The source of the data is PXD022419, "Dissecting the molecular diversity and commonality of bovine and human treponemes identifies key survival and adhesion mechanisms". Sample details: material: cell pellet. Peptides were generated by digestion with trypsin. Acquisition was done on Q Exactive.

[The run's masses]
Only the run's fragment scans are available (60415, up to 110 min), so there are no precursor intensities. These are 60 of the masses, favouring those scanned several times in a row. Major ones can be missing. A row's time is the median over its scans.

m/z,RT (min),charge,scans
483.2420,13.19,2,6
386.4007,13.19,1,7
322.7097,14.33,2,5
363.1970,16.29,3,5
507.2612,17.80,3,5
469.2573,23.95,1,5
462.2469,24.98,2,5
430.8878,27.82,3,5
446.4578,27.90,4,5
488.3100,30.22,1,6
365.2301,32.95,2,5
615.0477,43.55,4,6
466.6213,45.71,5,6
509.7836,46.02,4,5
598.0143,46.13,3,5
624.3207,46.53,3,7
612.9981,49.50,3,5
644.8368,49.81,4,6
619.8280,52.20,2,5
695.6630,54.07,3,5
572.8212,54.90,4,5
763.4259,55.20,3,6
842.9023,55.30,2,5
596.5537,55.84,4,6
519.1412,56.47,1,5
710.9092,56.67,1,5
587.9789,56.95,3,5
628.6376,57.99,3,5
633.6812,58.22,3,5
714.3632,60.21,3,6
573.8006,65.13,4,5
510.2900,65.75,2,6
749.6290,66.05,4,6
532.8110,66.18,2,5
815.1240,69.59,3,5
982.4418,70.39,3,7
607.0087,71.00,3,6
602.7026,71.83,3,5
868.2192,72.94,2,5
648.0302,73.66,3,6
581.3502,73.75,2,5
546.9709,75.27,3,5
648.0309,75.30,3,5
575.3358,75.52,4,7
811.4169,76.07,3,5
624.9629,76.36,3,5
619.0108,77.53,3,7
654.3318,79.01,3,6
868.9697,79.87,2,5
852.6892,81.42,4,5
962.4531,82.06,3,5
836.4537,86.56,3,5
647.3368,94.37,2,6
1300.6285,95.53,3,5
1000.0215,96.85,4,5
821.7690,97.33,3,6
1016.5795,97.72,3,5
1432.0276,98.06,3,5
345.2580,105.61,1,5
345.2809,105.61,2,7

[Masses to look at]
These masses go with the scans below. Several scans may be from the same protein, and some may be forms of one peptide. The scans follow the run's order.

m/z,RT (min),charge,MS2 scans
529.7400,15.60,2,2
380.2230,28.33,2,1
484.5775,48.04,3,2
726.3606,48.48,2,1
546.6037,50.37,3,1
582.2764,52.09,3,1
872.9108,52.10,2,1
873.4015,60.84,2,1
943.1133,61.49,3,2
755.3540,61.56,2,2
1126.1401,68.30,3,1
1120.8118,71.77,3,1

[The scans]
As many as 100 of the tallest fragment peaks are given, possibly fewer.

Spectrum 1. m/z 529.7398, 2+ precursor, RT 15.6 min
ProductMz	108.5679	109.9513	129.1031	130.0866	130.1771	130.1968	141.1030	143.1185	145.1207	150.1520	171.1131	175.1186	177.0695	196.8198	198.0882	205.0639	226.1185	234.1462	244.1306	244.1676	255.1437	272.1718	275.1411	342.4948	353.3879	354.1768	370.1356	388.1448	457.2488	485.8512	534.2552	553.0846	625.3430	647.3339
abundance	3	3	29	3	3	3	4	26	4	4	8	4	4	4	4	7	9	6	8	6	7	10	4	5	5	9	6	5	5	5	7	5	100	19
Leading candidate: M(ox)GGGDPAANPR [99%]
Protein: Probable transcriptional regulatory protein FUT82_16160 (yebC, A0A0B7GXH5, Treponema phagedenis)
Assignments: y6 at 625.34, y2 at 272.17, PAAN internal at 354.18, y2-NH3 at 255.14, b2 at 205.06, b5-CH4SO at 370.14, y4 at 457.25, a2 at 177.07, y1 at 175.12, b3-CH4SO at 198.09

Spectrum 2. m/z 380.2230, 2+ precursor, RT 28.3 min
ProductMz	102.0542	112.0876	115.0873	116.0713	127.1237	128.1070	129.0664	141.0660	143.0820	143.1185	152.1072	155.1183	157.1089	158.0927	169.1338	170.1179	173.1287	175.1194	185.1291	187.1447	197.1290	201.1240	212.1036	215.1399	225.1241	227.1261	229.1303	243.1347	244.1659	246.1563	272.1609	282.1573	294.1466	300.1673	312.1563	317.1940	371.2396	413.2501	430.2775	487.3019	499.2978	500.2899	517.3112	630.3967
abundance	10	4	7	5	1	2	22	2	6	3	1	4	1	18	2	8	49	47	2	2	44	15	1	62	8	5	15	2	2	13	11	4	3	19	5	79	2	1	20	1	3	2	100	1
Leading candidate: EISIAAR [99%]
Protein: Probable transcriptional regulatory protein FUT82_16160 (yebC, A0A0B7GXH5, Treponema phagedenis)
Assignments: y5 at 517.31, y3 at 317.19, a2 at 215.14, IS-CO internal at 173.13, y1 at 175.12, y4 at 430.28, y3-NH3 at 300.17, y1-NH3 at 158.09, y2-NH3 at 229.13, IS internal at 201.12, y2 at 246.16, SIA internal at 272.16, a1 at 102.05, b2-H2O at 225.12, AA-CO internal at 115.09, AA internal at 143.08, b3-H2O at 312.16, imm. R-NH3 at 112.09, y5-H2O at 499.30, b2 at 243.13, IA internal at 185.13, y1-H2O at 157.11, y4-NH3 at 413.25, y6 at 630.40

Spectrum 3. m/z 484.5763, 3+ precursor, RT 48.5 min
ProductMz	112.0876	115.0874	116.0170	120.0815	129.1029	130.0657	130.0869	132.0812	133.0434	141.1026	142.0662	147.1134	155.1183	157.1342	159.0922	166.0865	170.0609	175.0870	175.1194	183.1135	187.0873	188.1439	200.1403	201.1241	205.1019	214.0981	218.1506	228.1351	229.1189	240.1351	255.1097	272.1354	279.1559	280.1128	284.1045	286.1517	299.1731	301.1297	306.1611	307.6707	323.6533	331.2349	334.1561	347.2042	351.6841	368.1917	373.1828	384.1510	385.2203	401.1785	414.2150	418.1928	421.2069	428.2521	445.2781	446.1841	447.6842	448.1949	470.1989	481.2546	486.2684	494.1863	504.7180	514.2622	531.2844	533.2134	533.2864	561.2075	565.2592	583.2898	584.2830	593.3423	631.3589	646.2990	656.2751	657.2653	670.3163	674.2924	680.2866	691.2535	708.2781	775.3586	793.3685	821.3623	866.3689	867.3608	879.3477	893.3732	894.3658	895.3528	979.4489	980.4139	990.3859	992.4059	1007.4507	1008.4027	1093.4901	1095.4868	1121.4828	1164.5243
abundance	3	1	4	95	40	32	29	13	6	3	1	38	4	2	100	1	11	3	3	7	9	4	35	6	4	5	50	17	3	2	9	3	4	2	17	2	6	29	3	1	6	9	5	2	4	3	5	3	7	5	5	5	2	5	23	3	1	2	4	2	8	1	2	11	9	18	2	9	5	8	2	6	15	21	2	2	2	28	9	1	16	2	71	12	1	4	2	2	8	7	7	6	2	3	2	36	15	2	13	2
Leading candidate: LDREC(cam)FWNIAK [99%]
Protein: Treponemal membrane protein B (tmpB, P29720, Treponema phagedenis)
Assignments: imm. W at 159.09, imm. F at 120.08, a6 at 793.37, y2 at 218.15, y1-H2O at 129.10, y1 at 147.11, y2-H2O at 200.14, WN internal at 301.13, y1-NH3 at 130.09, b5 at 674.29, y4 at 445.28, a5 at 646.30, NI internal at 228.14, y5 at 631.36, a8 at 1093.49, b8 at 1121.48, b6 at 821.36, b4 at 514.26, y3 at 331.23, DREC(cam) internal at 561.21, a4 at 486.27, b3 at 385.22, a7 at 979.45, NIA internal at 299.17, imm. C(cam) at 133.04, a2 at 201.12, DRE internal at 401.18, WNI internal at 414.22, FW internal at 334.16, y4-NH3 at 428.25, DR internal at 272.14, b3-NH3 at 368.19, REC(cam) internal at 446.18, imm. R-NH3 at 112.09, FW-CO internal at 306.16, b2 at 229.12, RE internal at 286.15, b5-NH3 at 657.27, b7 at 1007.45, C(cam)FW internal at 494.19, y5-NH3^2 at 307.67

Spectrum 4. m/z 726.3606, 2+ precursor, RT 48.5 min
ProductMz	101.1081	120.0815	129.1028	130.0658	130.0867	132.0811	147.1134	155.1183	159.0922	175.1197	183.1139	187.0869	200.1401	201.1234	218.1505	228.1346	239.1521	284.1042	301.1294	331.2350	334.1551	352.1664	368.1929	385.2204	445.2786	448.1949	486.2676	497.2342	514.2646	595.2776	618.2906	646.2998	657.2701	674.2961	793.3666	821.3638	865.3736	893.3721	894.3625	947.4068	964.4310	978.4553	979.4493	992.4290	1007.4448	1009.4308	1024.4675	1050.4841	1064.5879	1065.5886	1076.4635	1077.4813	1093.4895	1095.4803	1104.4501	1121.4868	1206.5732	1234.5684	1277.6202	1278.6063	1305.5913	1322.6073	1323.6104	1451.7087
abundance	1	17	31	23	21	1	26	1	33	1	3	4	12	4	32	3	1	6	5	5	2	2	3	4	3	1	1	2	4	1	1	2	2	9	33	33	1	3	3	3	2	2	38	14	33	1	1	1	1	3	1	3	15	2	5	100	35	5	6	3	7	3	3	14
Same neutral mass as scan 3, in a different charge state and at about the same time. Shared peaks include that scan's b5, b6, b7, b8, y1, y2, y3 and y4.
Leading candidate: LDREC(cam)FWNIAK [99%]
Protein: Treponemal membrane protein B (tmpB, P29720, Treponema phagedenis)
Assignments: b8 at 1121.49, a7 at 979.45, y9-NH3 at 1206.57, b7 at 1007.44, a6 at 793.37, imm. W at 159.09, b6 at 821.36, y2 at 218.15, y1-H2O at 129.10, y1 at 147.11, y1-NH3 at 130.09, imm. F at 120.08, a8 at 1093.49, parent at 1451.71, y2-H2O at 200.14, b5 at 674.30, WN internal at 301.13, b8-NH3 at 1104.45, y3 at 331.24, b9 at 1234.57, a2 at 201.12, b4 at 514.26, b3 at 385.22, NI internal at 228.13, y4 at 445.28, b3-NH3 at 368.19, a5 at 646.30, FW internal at 334.16, b4-NH3 at 497.23, b5-NH3 at 657.27, imm. K at 101.11, y8-NH3 at 1050.48, a4 at 486.27

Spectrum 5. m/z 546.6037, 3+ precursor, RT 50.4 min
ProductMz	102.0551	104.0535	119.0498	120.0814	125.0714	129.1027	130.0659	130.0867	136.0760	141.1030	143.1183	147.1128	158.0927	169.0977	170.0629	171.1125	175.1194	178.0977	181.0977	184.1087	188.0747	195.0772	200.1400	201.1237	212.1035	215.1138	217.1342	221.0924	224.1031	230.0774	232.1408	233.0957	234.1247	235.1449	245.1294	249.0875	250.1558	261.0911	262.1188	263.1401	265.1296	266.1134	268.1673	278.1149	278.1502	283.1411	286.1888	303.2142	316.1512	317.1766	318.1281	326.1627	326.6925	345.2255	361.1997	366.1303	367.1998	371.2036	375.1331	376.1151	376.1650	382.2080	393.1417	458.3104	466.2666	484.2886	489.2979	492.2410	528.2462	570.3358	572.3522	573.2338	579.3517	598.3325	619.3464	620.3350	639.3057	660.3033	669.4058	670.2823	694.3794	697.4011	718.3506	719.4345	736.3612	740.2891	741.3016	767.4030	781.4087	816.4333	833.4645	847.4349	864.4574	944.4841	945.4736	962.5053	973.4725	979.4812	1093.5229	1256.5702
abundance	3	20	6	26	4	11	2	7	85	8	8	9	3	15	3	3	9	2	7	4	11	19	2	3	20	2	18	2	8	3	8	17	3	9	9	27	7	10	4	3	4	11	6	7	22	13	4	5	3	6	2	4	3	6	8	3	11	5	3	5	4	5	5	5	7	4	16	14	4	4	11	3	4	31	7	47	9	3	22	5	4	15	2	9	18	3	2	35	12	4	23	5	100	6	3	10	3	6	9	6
Leading candidate: NPAVYNDPFMWRK [99%]
Protein: Treponemal membrane protein B (tmpB, P29720, Treponema phagedenis)
Assignments: y6 at 864.46, imm. Y at 136.08, y4 at 620.34, y5 at 767.40, imm. F at 120.08, imm. M at 104.05, b2 at 212.10, b2-NH3 at 195.08, PF-CO internal at 217.13, y3 at 489.30, PA internal at 169.10, b3 at 283.14, y1-H2O at 129.10, b3-NH3 at 266.11, y1 at 147.11, y8 at 1093.52, VY-CO internal at 235.14, PF internal at 245.13, AV-CO internal at 143.12, PA-CO internal at 141.10, YN internal at 278.11, y1-NH3 at 130.09, PAV internal at 268.17, y7 at 979.48, y6-NH3 at 847.43, YND internal at 393.14, b4 at 382.21, y2 at 303.21, y2-NH3 at 286.19, a2 at 184.11, b5-NH3 at 528.25, b3-H2O at 265.13, ND internal at 230.08, PAVYND internal at 660.30, AV internal at 171.11, VY internal at 263.14, PFMWR internal at 718.35, MW internal at 318.13

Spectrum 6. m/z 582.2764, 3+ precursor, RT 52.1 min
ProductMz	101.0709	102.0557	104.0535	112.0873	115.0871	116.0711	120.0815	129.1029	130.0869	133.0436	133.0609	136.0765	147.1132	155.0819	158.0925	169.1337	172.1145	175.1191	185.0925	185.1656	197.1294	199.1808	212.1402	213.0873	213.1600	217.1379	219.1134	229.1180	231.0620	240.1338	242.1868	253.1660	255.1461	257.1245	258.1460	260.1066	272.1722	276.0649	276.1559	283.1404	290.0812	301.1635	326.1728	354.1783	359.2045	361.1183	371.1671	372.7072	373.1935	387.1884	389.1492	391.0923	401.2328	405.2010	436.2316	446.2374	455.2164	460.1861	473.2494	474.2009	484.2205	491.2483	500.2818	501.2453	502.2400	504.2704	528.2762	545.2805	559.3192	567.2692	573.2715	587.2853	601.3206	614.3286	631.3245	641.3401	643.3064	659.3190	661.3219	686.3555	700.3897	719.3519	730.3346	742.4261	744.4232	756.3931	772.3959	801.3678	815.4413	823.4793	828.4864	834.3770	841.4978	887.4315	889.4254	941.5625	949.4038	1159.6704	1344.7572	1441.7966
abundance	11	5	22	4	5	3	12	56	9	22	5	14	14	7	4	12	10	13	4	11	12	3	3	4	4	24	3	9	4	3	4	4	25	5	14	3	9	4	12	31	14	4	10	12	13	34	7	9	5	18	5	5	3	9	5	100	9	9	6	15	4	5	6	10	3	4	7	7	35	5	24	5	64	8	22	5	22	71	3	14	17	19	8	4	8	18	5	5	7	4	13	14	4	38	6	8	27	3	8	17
Leading candidate: NGGNLGSTGSVAYMFNR [90%]
Protein: Probable transcriptional regulatory protein FUT82_16160 (yebC, A0A0B7GXH5, Treponema phagedenis)
Assignments: y10^2 at 573.27, imm. M at 104.05, imm. Y at 136.08, y1 at 175.12, imm. F at 120.08, y5 at 730.33, y6 at 801.37, y4 at 567.27, y3 at 436.23, imm. R-NH3 at 112.09, y1-NH3 at 158.09
Probably mixed in: MIREEIDPGQAFIKVPVEEK, 4+, precursor 582.81. Ions: y1 at 147.11, y2 at 276.16, b3 at 401.23, y5 at 601.32, b5 at 659.32, y6 at 700.39, b6 at 772.40, y7 at 828.49, b7 at 887.43, y8 at 941.56, y10 at 1159.67, y12 at 1344.76, y13 at 1441.80

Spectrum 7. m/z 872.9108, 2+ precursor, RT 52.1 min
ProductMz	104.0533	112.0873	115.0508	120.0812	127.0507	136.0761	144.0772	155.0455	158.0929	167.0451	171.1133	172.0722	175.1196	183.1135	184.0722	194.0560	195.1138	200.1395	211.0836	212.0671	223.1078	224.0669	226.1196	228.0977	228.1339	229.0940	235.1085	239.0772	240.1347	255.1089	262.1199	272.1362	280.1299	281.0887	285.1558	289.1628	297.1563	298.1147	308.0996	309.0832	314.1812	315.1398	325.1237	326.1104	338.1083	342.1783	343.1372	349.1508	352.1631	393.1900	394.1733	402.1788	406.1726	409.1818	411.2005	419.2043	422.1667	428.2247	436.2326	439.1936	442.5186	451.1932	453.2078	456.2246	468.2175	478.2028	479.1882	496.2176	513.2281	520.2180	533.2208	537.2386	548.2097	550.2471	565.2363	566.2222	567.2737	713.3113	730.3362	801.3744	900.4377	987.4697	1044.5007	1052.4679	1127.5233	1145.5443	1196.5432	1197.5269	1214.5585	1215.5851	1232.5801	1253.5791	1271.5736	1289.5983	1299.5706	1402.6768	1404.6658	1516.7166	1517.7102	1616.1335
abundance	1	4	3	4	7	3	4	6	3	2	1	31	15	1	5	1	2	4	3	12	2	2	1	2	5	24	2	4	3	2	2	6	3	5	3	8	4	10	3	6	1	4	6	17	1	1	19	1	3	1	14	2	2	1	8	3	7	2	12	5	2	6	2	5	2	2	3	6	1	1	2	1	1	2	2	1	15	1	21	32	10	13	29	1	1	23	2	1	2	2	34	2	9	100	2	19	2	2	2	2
The same neutral mass as scan 6, in a different charge state and at about the same time. The peaks in common include that scan's y1, y3, y4, y5 and y6.
Leading candidate: NGGNLGSTGSVAYMFNR [99%]
Protein: Probable transcriptional regulatory protein FUT82_16160 (yebC, A0A0B7GXH5, Treponema phagedenis)
Assignments: y12 at 1289.60, y11 at 1232.58, y6 at 801.37, b2 at 172.07, y9 at 1044.50, b3 at 229.09, y10 at 1145.54, y5 at 730.34, b4 at 343.14, y13 at 1402.68, b4-NH3 at 326.11, y4 at 567.27, y1 at 175.12, y8 at 987.47, b3-NH3 at 212.07, y3 at 436.23, y7 at 900.44, y2 at 289.16, y2-NH3 at 272.14, b2-NH3 at 155.05, b4-H2O at 325.12, b6-NH3 at 496.22, b5-NH3 at 439.19, b5 at 456.22, NL internal at 228.13, NL-CO internal at 200.14, a2 at 144.08, imm. F at 120.08, a4 at 315.14, imm. R-NH3 at 112.09, y3-NH3 at 419.20, GG internal at 115.05, imm. Y at 136.08, b3-H2O at 211.08, y1-NH3 at 158.09, GNL internal at 285.16, y11-H2O at 1214.56, y14 isotope at 1517.71, y14 at 1516.72, a5 at 428.22, y4-NH3 at 550.25, FN internal at 262.12, AY internal at 235.11, LG internal at 171.11, y5-NH3 at 713.31, GGNL internal at 342.18, imm. M at 104.05

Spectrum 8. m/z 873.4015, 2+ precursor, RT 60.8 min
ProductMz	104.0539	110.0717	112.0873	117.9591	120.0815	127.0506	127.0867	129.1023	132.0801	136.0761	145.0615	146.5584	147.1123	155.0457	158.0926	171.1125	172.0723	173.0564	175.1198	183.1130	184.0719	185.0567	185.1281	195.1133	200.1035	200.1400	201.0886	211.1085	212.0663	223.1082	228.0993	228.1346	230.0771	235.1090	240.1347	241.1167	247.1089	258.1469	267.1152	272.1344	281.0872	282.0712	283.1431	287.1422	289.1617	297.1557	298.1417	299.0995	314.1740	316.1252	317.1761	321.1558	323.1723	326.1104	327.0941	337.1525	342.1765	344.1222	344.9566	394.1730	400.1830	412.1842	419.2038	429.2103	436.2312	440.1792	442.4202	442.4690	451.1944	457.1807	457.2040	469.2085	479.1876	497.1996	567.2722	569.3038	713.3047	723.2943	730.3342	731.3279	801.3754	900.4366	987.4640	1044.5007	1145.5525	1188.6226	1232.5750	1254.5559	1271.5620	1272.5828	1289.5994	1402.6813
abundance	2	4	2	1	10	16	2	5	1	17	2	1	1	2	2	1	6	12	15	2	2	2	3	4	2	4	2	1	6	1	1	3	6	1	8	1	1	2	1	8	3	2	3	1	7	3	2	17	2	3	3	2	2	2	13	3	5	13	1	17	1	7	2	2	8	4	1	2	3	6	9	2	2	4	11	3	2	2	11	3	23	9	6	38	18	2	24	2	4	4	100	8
Relative to scan 6, this peptide measures about 0.98 Da heavier. Recurring here: that scan's y1, y3, y4, y5 and y6.
Leading candidate: N(deam)GGNLGSTGSVAYMFNR [75%]
Protein: Probable transcriptional regulatory protein FUT82_16160 (yebC, A0A0B7GXH5, Treponema phagedenis), if the peptide is right
Assignments: y12 at 1289.60, y9 at 1044.50, y11 at 1232.58, y6 at 801.38, y10 at 1145.55, imm. Y at 136.08, y1 at 175.12, b4 at 344.12, b4-NH3 at 327.09, b2 at 173.06, y4 at 567.27, y5 at 730.33, imm. F at 120.08, b5 at 457.20, y7 at 900.44, y2-NH3 at 272.13, LGS-H2O internal at 240.13, y3 at 436.23, y13 at 1402.68, y2 at 289.16, b3-H2O at 212.07, y8 at 987.46, GN internal at 172.07, b3 at 230.08, GGNL internal at 342.18, b5-NH3 at 440.18, b6-NH3 at 497.20, NL-CO internal at 200.14, y12-NH3 at 1272.58, a4 at 316.13, NL internal at 228.13, y3-NH3 at 419.20, b4-H2O at 326.11, a2 at 145.06, LGS internal at 258.15, y1-NH3 at 158.09, imm. M at 104.05, b2-H2O at 155.05, a5 at 429.21, y5-NH3 at 713.30, imm. R-NH3 at 112.09, LG internal at 171.11, AY internal at 235.11

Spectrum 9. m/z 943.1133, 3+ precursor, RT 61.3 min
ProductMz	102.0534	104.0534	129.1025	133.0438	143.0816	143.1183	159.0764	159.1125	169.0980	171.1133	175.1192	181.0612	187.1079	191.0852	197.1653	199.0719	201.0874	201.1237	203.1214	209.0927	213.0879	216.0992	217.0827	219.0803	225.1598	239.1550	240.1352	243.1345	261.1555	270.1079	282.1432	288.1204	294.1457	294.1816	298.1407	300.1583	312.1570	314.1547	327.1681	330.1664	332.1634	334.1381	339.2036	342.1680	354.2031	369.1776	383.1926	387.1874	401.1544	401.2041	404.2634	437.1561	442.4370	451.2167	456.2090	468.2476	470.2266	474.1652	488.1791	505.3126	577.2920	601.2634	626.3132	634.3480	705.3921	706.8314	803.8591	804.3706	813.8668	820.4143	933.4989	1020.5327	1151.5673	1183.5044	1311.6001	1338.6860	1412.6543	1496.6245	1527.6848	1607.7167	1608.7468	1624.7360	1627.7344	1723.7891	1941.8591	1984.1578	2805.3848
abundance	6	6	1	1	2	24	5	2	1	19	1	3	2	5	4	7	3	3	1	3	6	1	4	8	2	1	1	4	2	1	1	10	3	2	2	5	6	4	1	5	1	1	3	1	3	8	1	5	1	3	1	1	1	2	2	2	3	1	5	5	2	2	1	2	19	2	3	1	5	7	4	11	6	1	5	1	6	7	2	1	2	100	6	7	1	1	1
Leading candidate: GLESVSAEISMVPDTC(cam)MSLDAETTRK [99%]
Protein: Probable transcriptional regulatory protein FUT82_16160 (yebC, A0A0B7GXH5, Treponema phagedenis)
Assignments: y14 at 1624.74, a2 at 143.12, b2 at 171.11, y6 at 705.39, y9 at 1020.53, SAE internal at 288.12, SM internal at 219.08, b4-H2O at 369.18, y7 at 820.41, ES-H2O internal at 199.07, y15 at 1723.79, imm. M at 104.05, PD internal at 213.09, y10 at 1151.57, VPD internal at 312.16, y12 at 1412.65, b4 at 387.19, y4 at 505.31, b3 at 300.16, y11 at 1311.60, SM-CO internal at 191.09, LES internal at 330.17, SA internal at 159.08, y8 at 933.50, LE internal at 243.13, ES internal at 217.08, ISM-H2O internal at 314.15, y14-H2O^2 at 803.86, IS internal at 201.12, SAEI internal at 401.20, AE internal at 201.09, y5 at 634.35, SV internal at 187.11, SV-CO internal at 159.11, y12^2 at 706.83, b5-H2O at 468.25, y13 at 1527.68, SAE-H2O internal at 270.11, y14-NH3^2 at 804.37, b7-H2O at 626.31, y1-H2O at 129.10, y17 at 1941.86, PDTC(cam) internal at 474.17, imm. C(cam) at 133.04, ISM internal at 332.16, SV-H2O internal at 169.10, b3-H2O at 282.14, y3 at 404.26, y14-NH3 at 1607.72

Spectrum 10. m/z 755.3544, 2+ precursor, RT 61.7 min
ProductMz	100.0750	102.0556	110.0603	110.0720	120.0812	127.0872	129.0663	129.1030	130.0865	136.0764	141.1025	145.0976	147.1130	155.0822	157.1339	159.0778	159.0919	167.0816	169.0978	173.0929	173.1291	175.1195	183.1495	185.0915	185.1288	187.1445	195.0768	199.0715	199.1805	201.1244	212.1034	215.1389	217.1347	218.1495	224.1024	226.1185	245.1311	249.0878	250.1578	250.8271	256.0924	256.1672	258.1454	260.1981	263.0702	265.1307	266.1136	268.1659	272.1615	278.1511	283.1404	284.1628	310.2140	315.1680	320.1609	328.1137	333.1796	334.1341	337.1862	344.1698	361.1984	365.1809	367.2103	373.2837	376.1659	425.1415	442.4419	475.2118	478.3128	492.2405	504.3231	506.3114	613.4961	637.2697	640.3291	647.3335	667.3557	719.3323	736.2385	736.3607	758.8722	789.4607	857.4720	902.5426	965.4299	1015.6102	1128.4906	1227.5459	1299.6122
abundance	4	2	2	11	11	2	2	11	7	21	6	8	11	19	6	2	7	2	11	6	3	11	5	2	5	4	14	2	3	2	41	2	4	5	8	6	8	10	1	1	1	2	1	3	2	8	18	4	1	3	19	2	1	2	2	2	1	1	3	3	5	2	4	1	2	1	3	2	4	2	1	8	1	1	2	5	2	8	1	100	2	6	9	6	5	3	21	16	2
Relative to scan 5, the neutral mass is about 128.10 Da lighter. Shared peaks include scan 5's b2 and b3. Moved by the same mass: that scan's y2 to 175.12 (y1 here), y3 to 361.20 (y2 here), y4 to 492.24 (y3 here), y6 to 736.36 (y5 here), y8 to 965.43 (y7 here).
Leading candidate: NPAVYNDPFMWR [99%]
Protein: Treponemal membrane protein B (tmpB, P29720, Treponema phagedenis)
Assignments: y5 at 736.36, b2 at 212.10, imm. Y at 136.08, y8 at 1128.49, b3 at 283.14, b3-NH3 at 266.11, b2-NH3 at 195.08, PA internal at 169.10, imm. F at 120.08, y1 at 175.12, b3-H2O at 265.13, y5-NH3 at 719.33, PF internal at 245.13, imm. W at 159.09, PA-CO internal at 141.10, y7 at 965.43, y2 at 361.20, PAV internal at 268.17, PF-CO internal at 217.13, y2-NH3 at 344.17, y3 at 492.24, y3-NH3 at 475.21, b4-NH3 at 365.18

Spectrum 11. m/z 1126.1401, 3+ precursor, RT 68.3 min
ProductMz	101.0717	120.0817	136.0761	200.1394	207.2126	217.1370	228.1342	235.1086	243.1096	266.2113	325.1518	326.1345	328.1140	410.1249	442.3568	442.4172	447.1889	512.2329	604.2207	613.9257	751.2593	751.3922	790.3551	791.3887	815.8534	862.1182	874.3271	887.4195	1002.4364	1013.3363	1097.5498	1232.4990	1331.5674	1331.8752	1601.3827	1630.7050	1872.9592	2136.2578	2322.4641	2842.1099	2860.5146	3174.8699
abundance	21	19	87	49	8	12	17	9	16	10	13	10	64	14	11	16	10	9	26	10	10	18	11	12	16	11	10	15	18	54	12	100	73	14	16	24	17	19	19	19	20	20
Leading candidate: MIDRIEEDDDVQNVYSNIDVPDDFEM(ox)DE [60%]
Protein: Probable transcriptional regulatory protein FUT82_16160 (yebC, A0A0B7GXH5, Treponema phagedenis), if the peptide is right
Assignments: b10 at 1232.50, imm. Y at 136.08, b11 at 1331.57, PDD internal at 328.11, y8 at 1013.34, VQ-CO internal at 200.14, PDDFE internal at 604.22, imm. F at 120.08, b8 at 1002.44, VQ internal at 228.13, b7 at 887.42, y3 at 410.12, a2 at 217.14, PDDFEM(ox) internal at 751.26

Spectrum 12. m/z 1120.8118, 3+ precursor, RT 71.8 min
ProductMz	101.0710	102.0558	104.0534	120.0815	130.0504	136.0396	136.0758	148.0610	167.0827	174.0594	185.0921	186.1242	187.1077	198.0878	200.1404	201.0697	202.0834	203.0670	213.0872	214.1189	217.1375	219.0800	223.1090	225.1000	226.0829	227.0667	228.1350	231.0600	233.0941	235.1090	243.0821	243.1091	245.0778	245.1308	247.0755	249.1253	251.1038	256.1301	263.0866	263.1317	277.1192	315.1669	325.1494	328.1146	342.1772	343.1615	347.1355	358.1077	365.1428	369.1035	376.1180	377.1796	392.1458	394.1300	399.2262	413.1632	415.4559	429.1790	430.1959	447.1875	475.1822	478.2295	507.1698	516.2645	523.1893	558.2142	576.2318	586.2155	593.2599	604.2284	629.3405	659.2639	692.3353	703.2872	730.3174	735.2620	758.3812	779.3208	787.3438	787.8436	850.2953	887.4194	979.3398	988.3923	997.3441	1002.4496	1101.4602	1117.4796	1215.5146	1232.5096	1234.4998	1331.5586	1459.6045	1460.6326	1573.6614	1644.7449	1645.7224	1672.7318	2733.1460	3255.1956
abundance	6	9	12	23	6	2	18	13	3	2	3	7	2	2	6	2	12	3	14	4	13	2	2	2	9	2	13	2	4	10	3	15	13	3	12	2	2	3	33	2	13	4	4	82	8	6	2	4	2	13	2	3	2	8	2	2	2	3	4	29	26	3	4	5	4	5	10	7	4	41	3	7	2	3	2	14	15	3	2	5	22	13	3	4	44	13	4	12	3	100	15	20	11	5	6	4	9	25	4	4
Leading candidate: MIDRIEEDDDVQNVYSNIDVPDDFEMDE [99%]
Protein: Probable transcriptional regulatory protein FUT82_16160 (yebC, A0A0B7GXH5, Treponema phagedenis)
Assignments: b10 at 1232.51, PDD internal at 328.11, y8 at 997.34, y2 at 263.09, PDDF internal at 475.18, b14 at 1672.73, imm. F at 120.08, b11 at 1331.56, imm. Y at 136.08, b6 at 758.38, QN internal at 243.11, PDDFEM internal at 735.26, PD internal at 213.09, a2 at 217.14, FE internal at 277.12, y2-H2O at 245.08, VQ internal at 228.14, b7 at 887.42, b8 at 1002.45, y1 at 148.06, imm. M at 104.05, SN internal at 202.08, MD internal at 247.08, b9 at 1117.48, imm. E at 102.06, y3 at 394.13, VQN internal at 342.18, NV-CO internal at 186.12, imm. Q at 101.07, b13 at 1573.66, y1-H2O at 130.05, VQ-CO internal at 200.14, DVQ internal at 343.16, b4 at 516.26, SNI internal at 315.17, NV internal at 214.12, DDFE internal at 507.17, a14 at 1644.74, YSNI internal at 478.23, y8-H2O at 979.34, PD-CO internal at 185.09, DD-CO internal at 203.07, b5 at 629.34, NVY internal at 377.18, b2 at 245.13, YSN internal at 365.14, DD internal at 231.06, DFE internal at 392.15, b13^2 at 787.34, b12^2 at 730.32, MD-CO internal at 219.08, YSN-H2O internal at 347.14, YS internal at 251.10, y3-H2O at 376.12, YS-CO internal at 223.11

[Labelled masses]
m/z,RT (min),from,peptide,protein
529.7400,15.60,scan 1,M(ox)GGGDPAANPR,yebC
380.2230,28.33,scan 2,EISIAAR,yebC
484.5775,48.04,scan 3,LDREC(cam)FWNIAK,tmpB
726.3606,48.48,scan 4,LDREC(cam)FWNIAK,tmpB
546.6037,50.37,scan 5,NPAVYNDPFMWRK,tmpB
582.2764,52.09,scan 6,NGGNLGSTGSVAYMFNR,yebC
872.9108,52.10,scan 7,NGGNLGSTGSVAYMFNR,yebC
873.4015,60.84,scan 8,N(deam)GGNLGSTGSVAYMFNR (uncertain),"yebC, if the peptide is right"
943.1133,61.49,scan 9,GLESVSAEISMVPDTC(cam)MSLDAETTRK,yebC
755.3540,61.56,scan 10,NPAVYNDPFMWR,tmpB
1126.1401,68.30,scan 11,MIDRIEEDDDVQNVYSNIDVPDDFEM(ox)DE (uncertain),"yebC, if the peptide is right"
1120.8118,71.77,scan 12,MIDRIEEDDDVQNVYSNIDVPDDFEMDE,yebC

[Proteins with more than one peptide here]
- Scans 1, 2, 6, 7, 9 and 12: 5 peptides of Probable transcriptional regulatory protein FUT82_16160 (yebC, A0A0B7GXH5, Treponema phagedenis). These scans cover residues 31-48, 120-136, 191-216 and 220-247 of its 247 residues. Scans 8 and 11 may belong here too.
- Scans 3, 4, 5 and 10: 3 peptides of Treponemal membrane protein B (tmpB, P29720, Treponema phagedenis). These scans cover residues 311-334 of its 384 residues.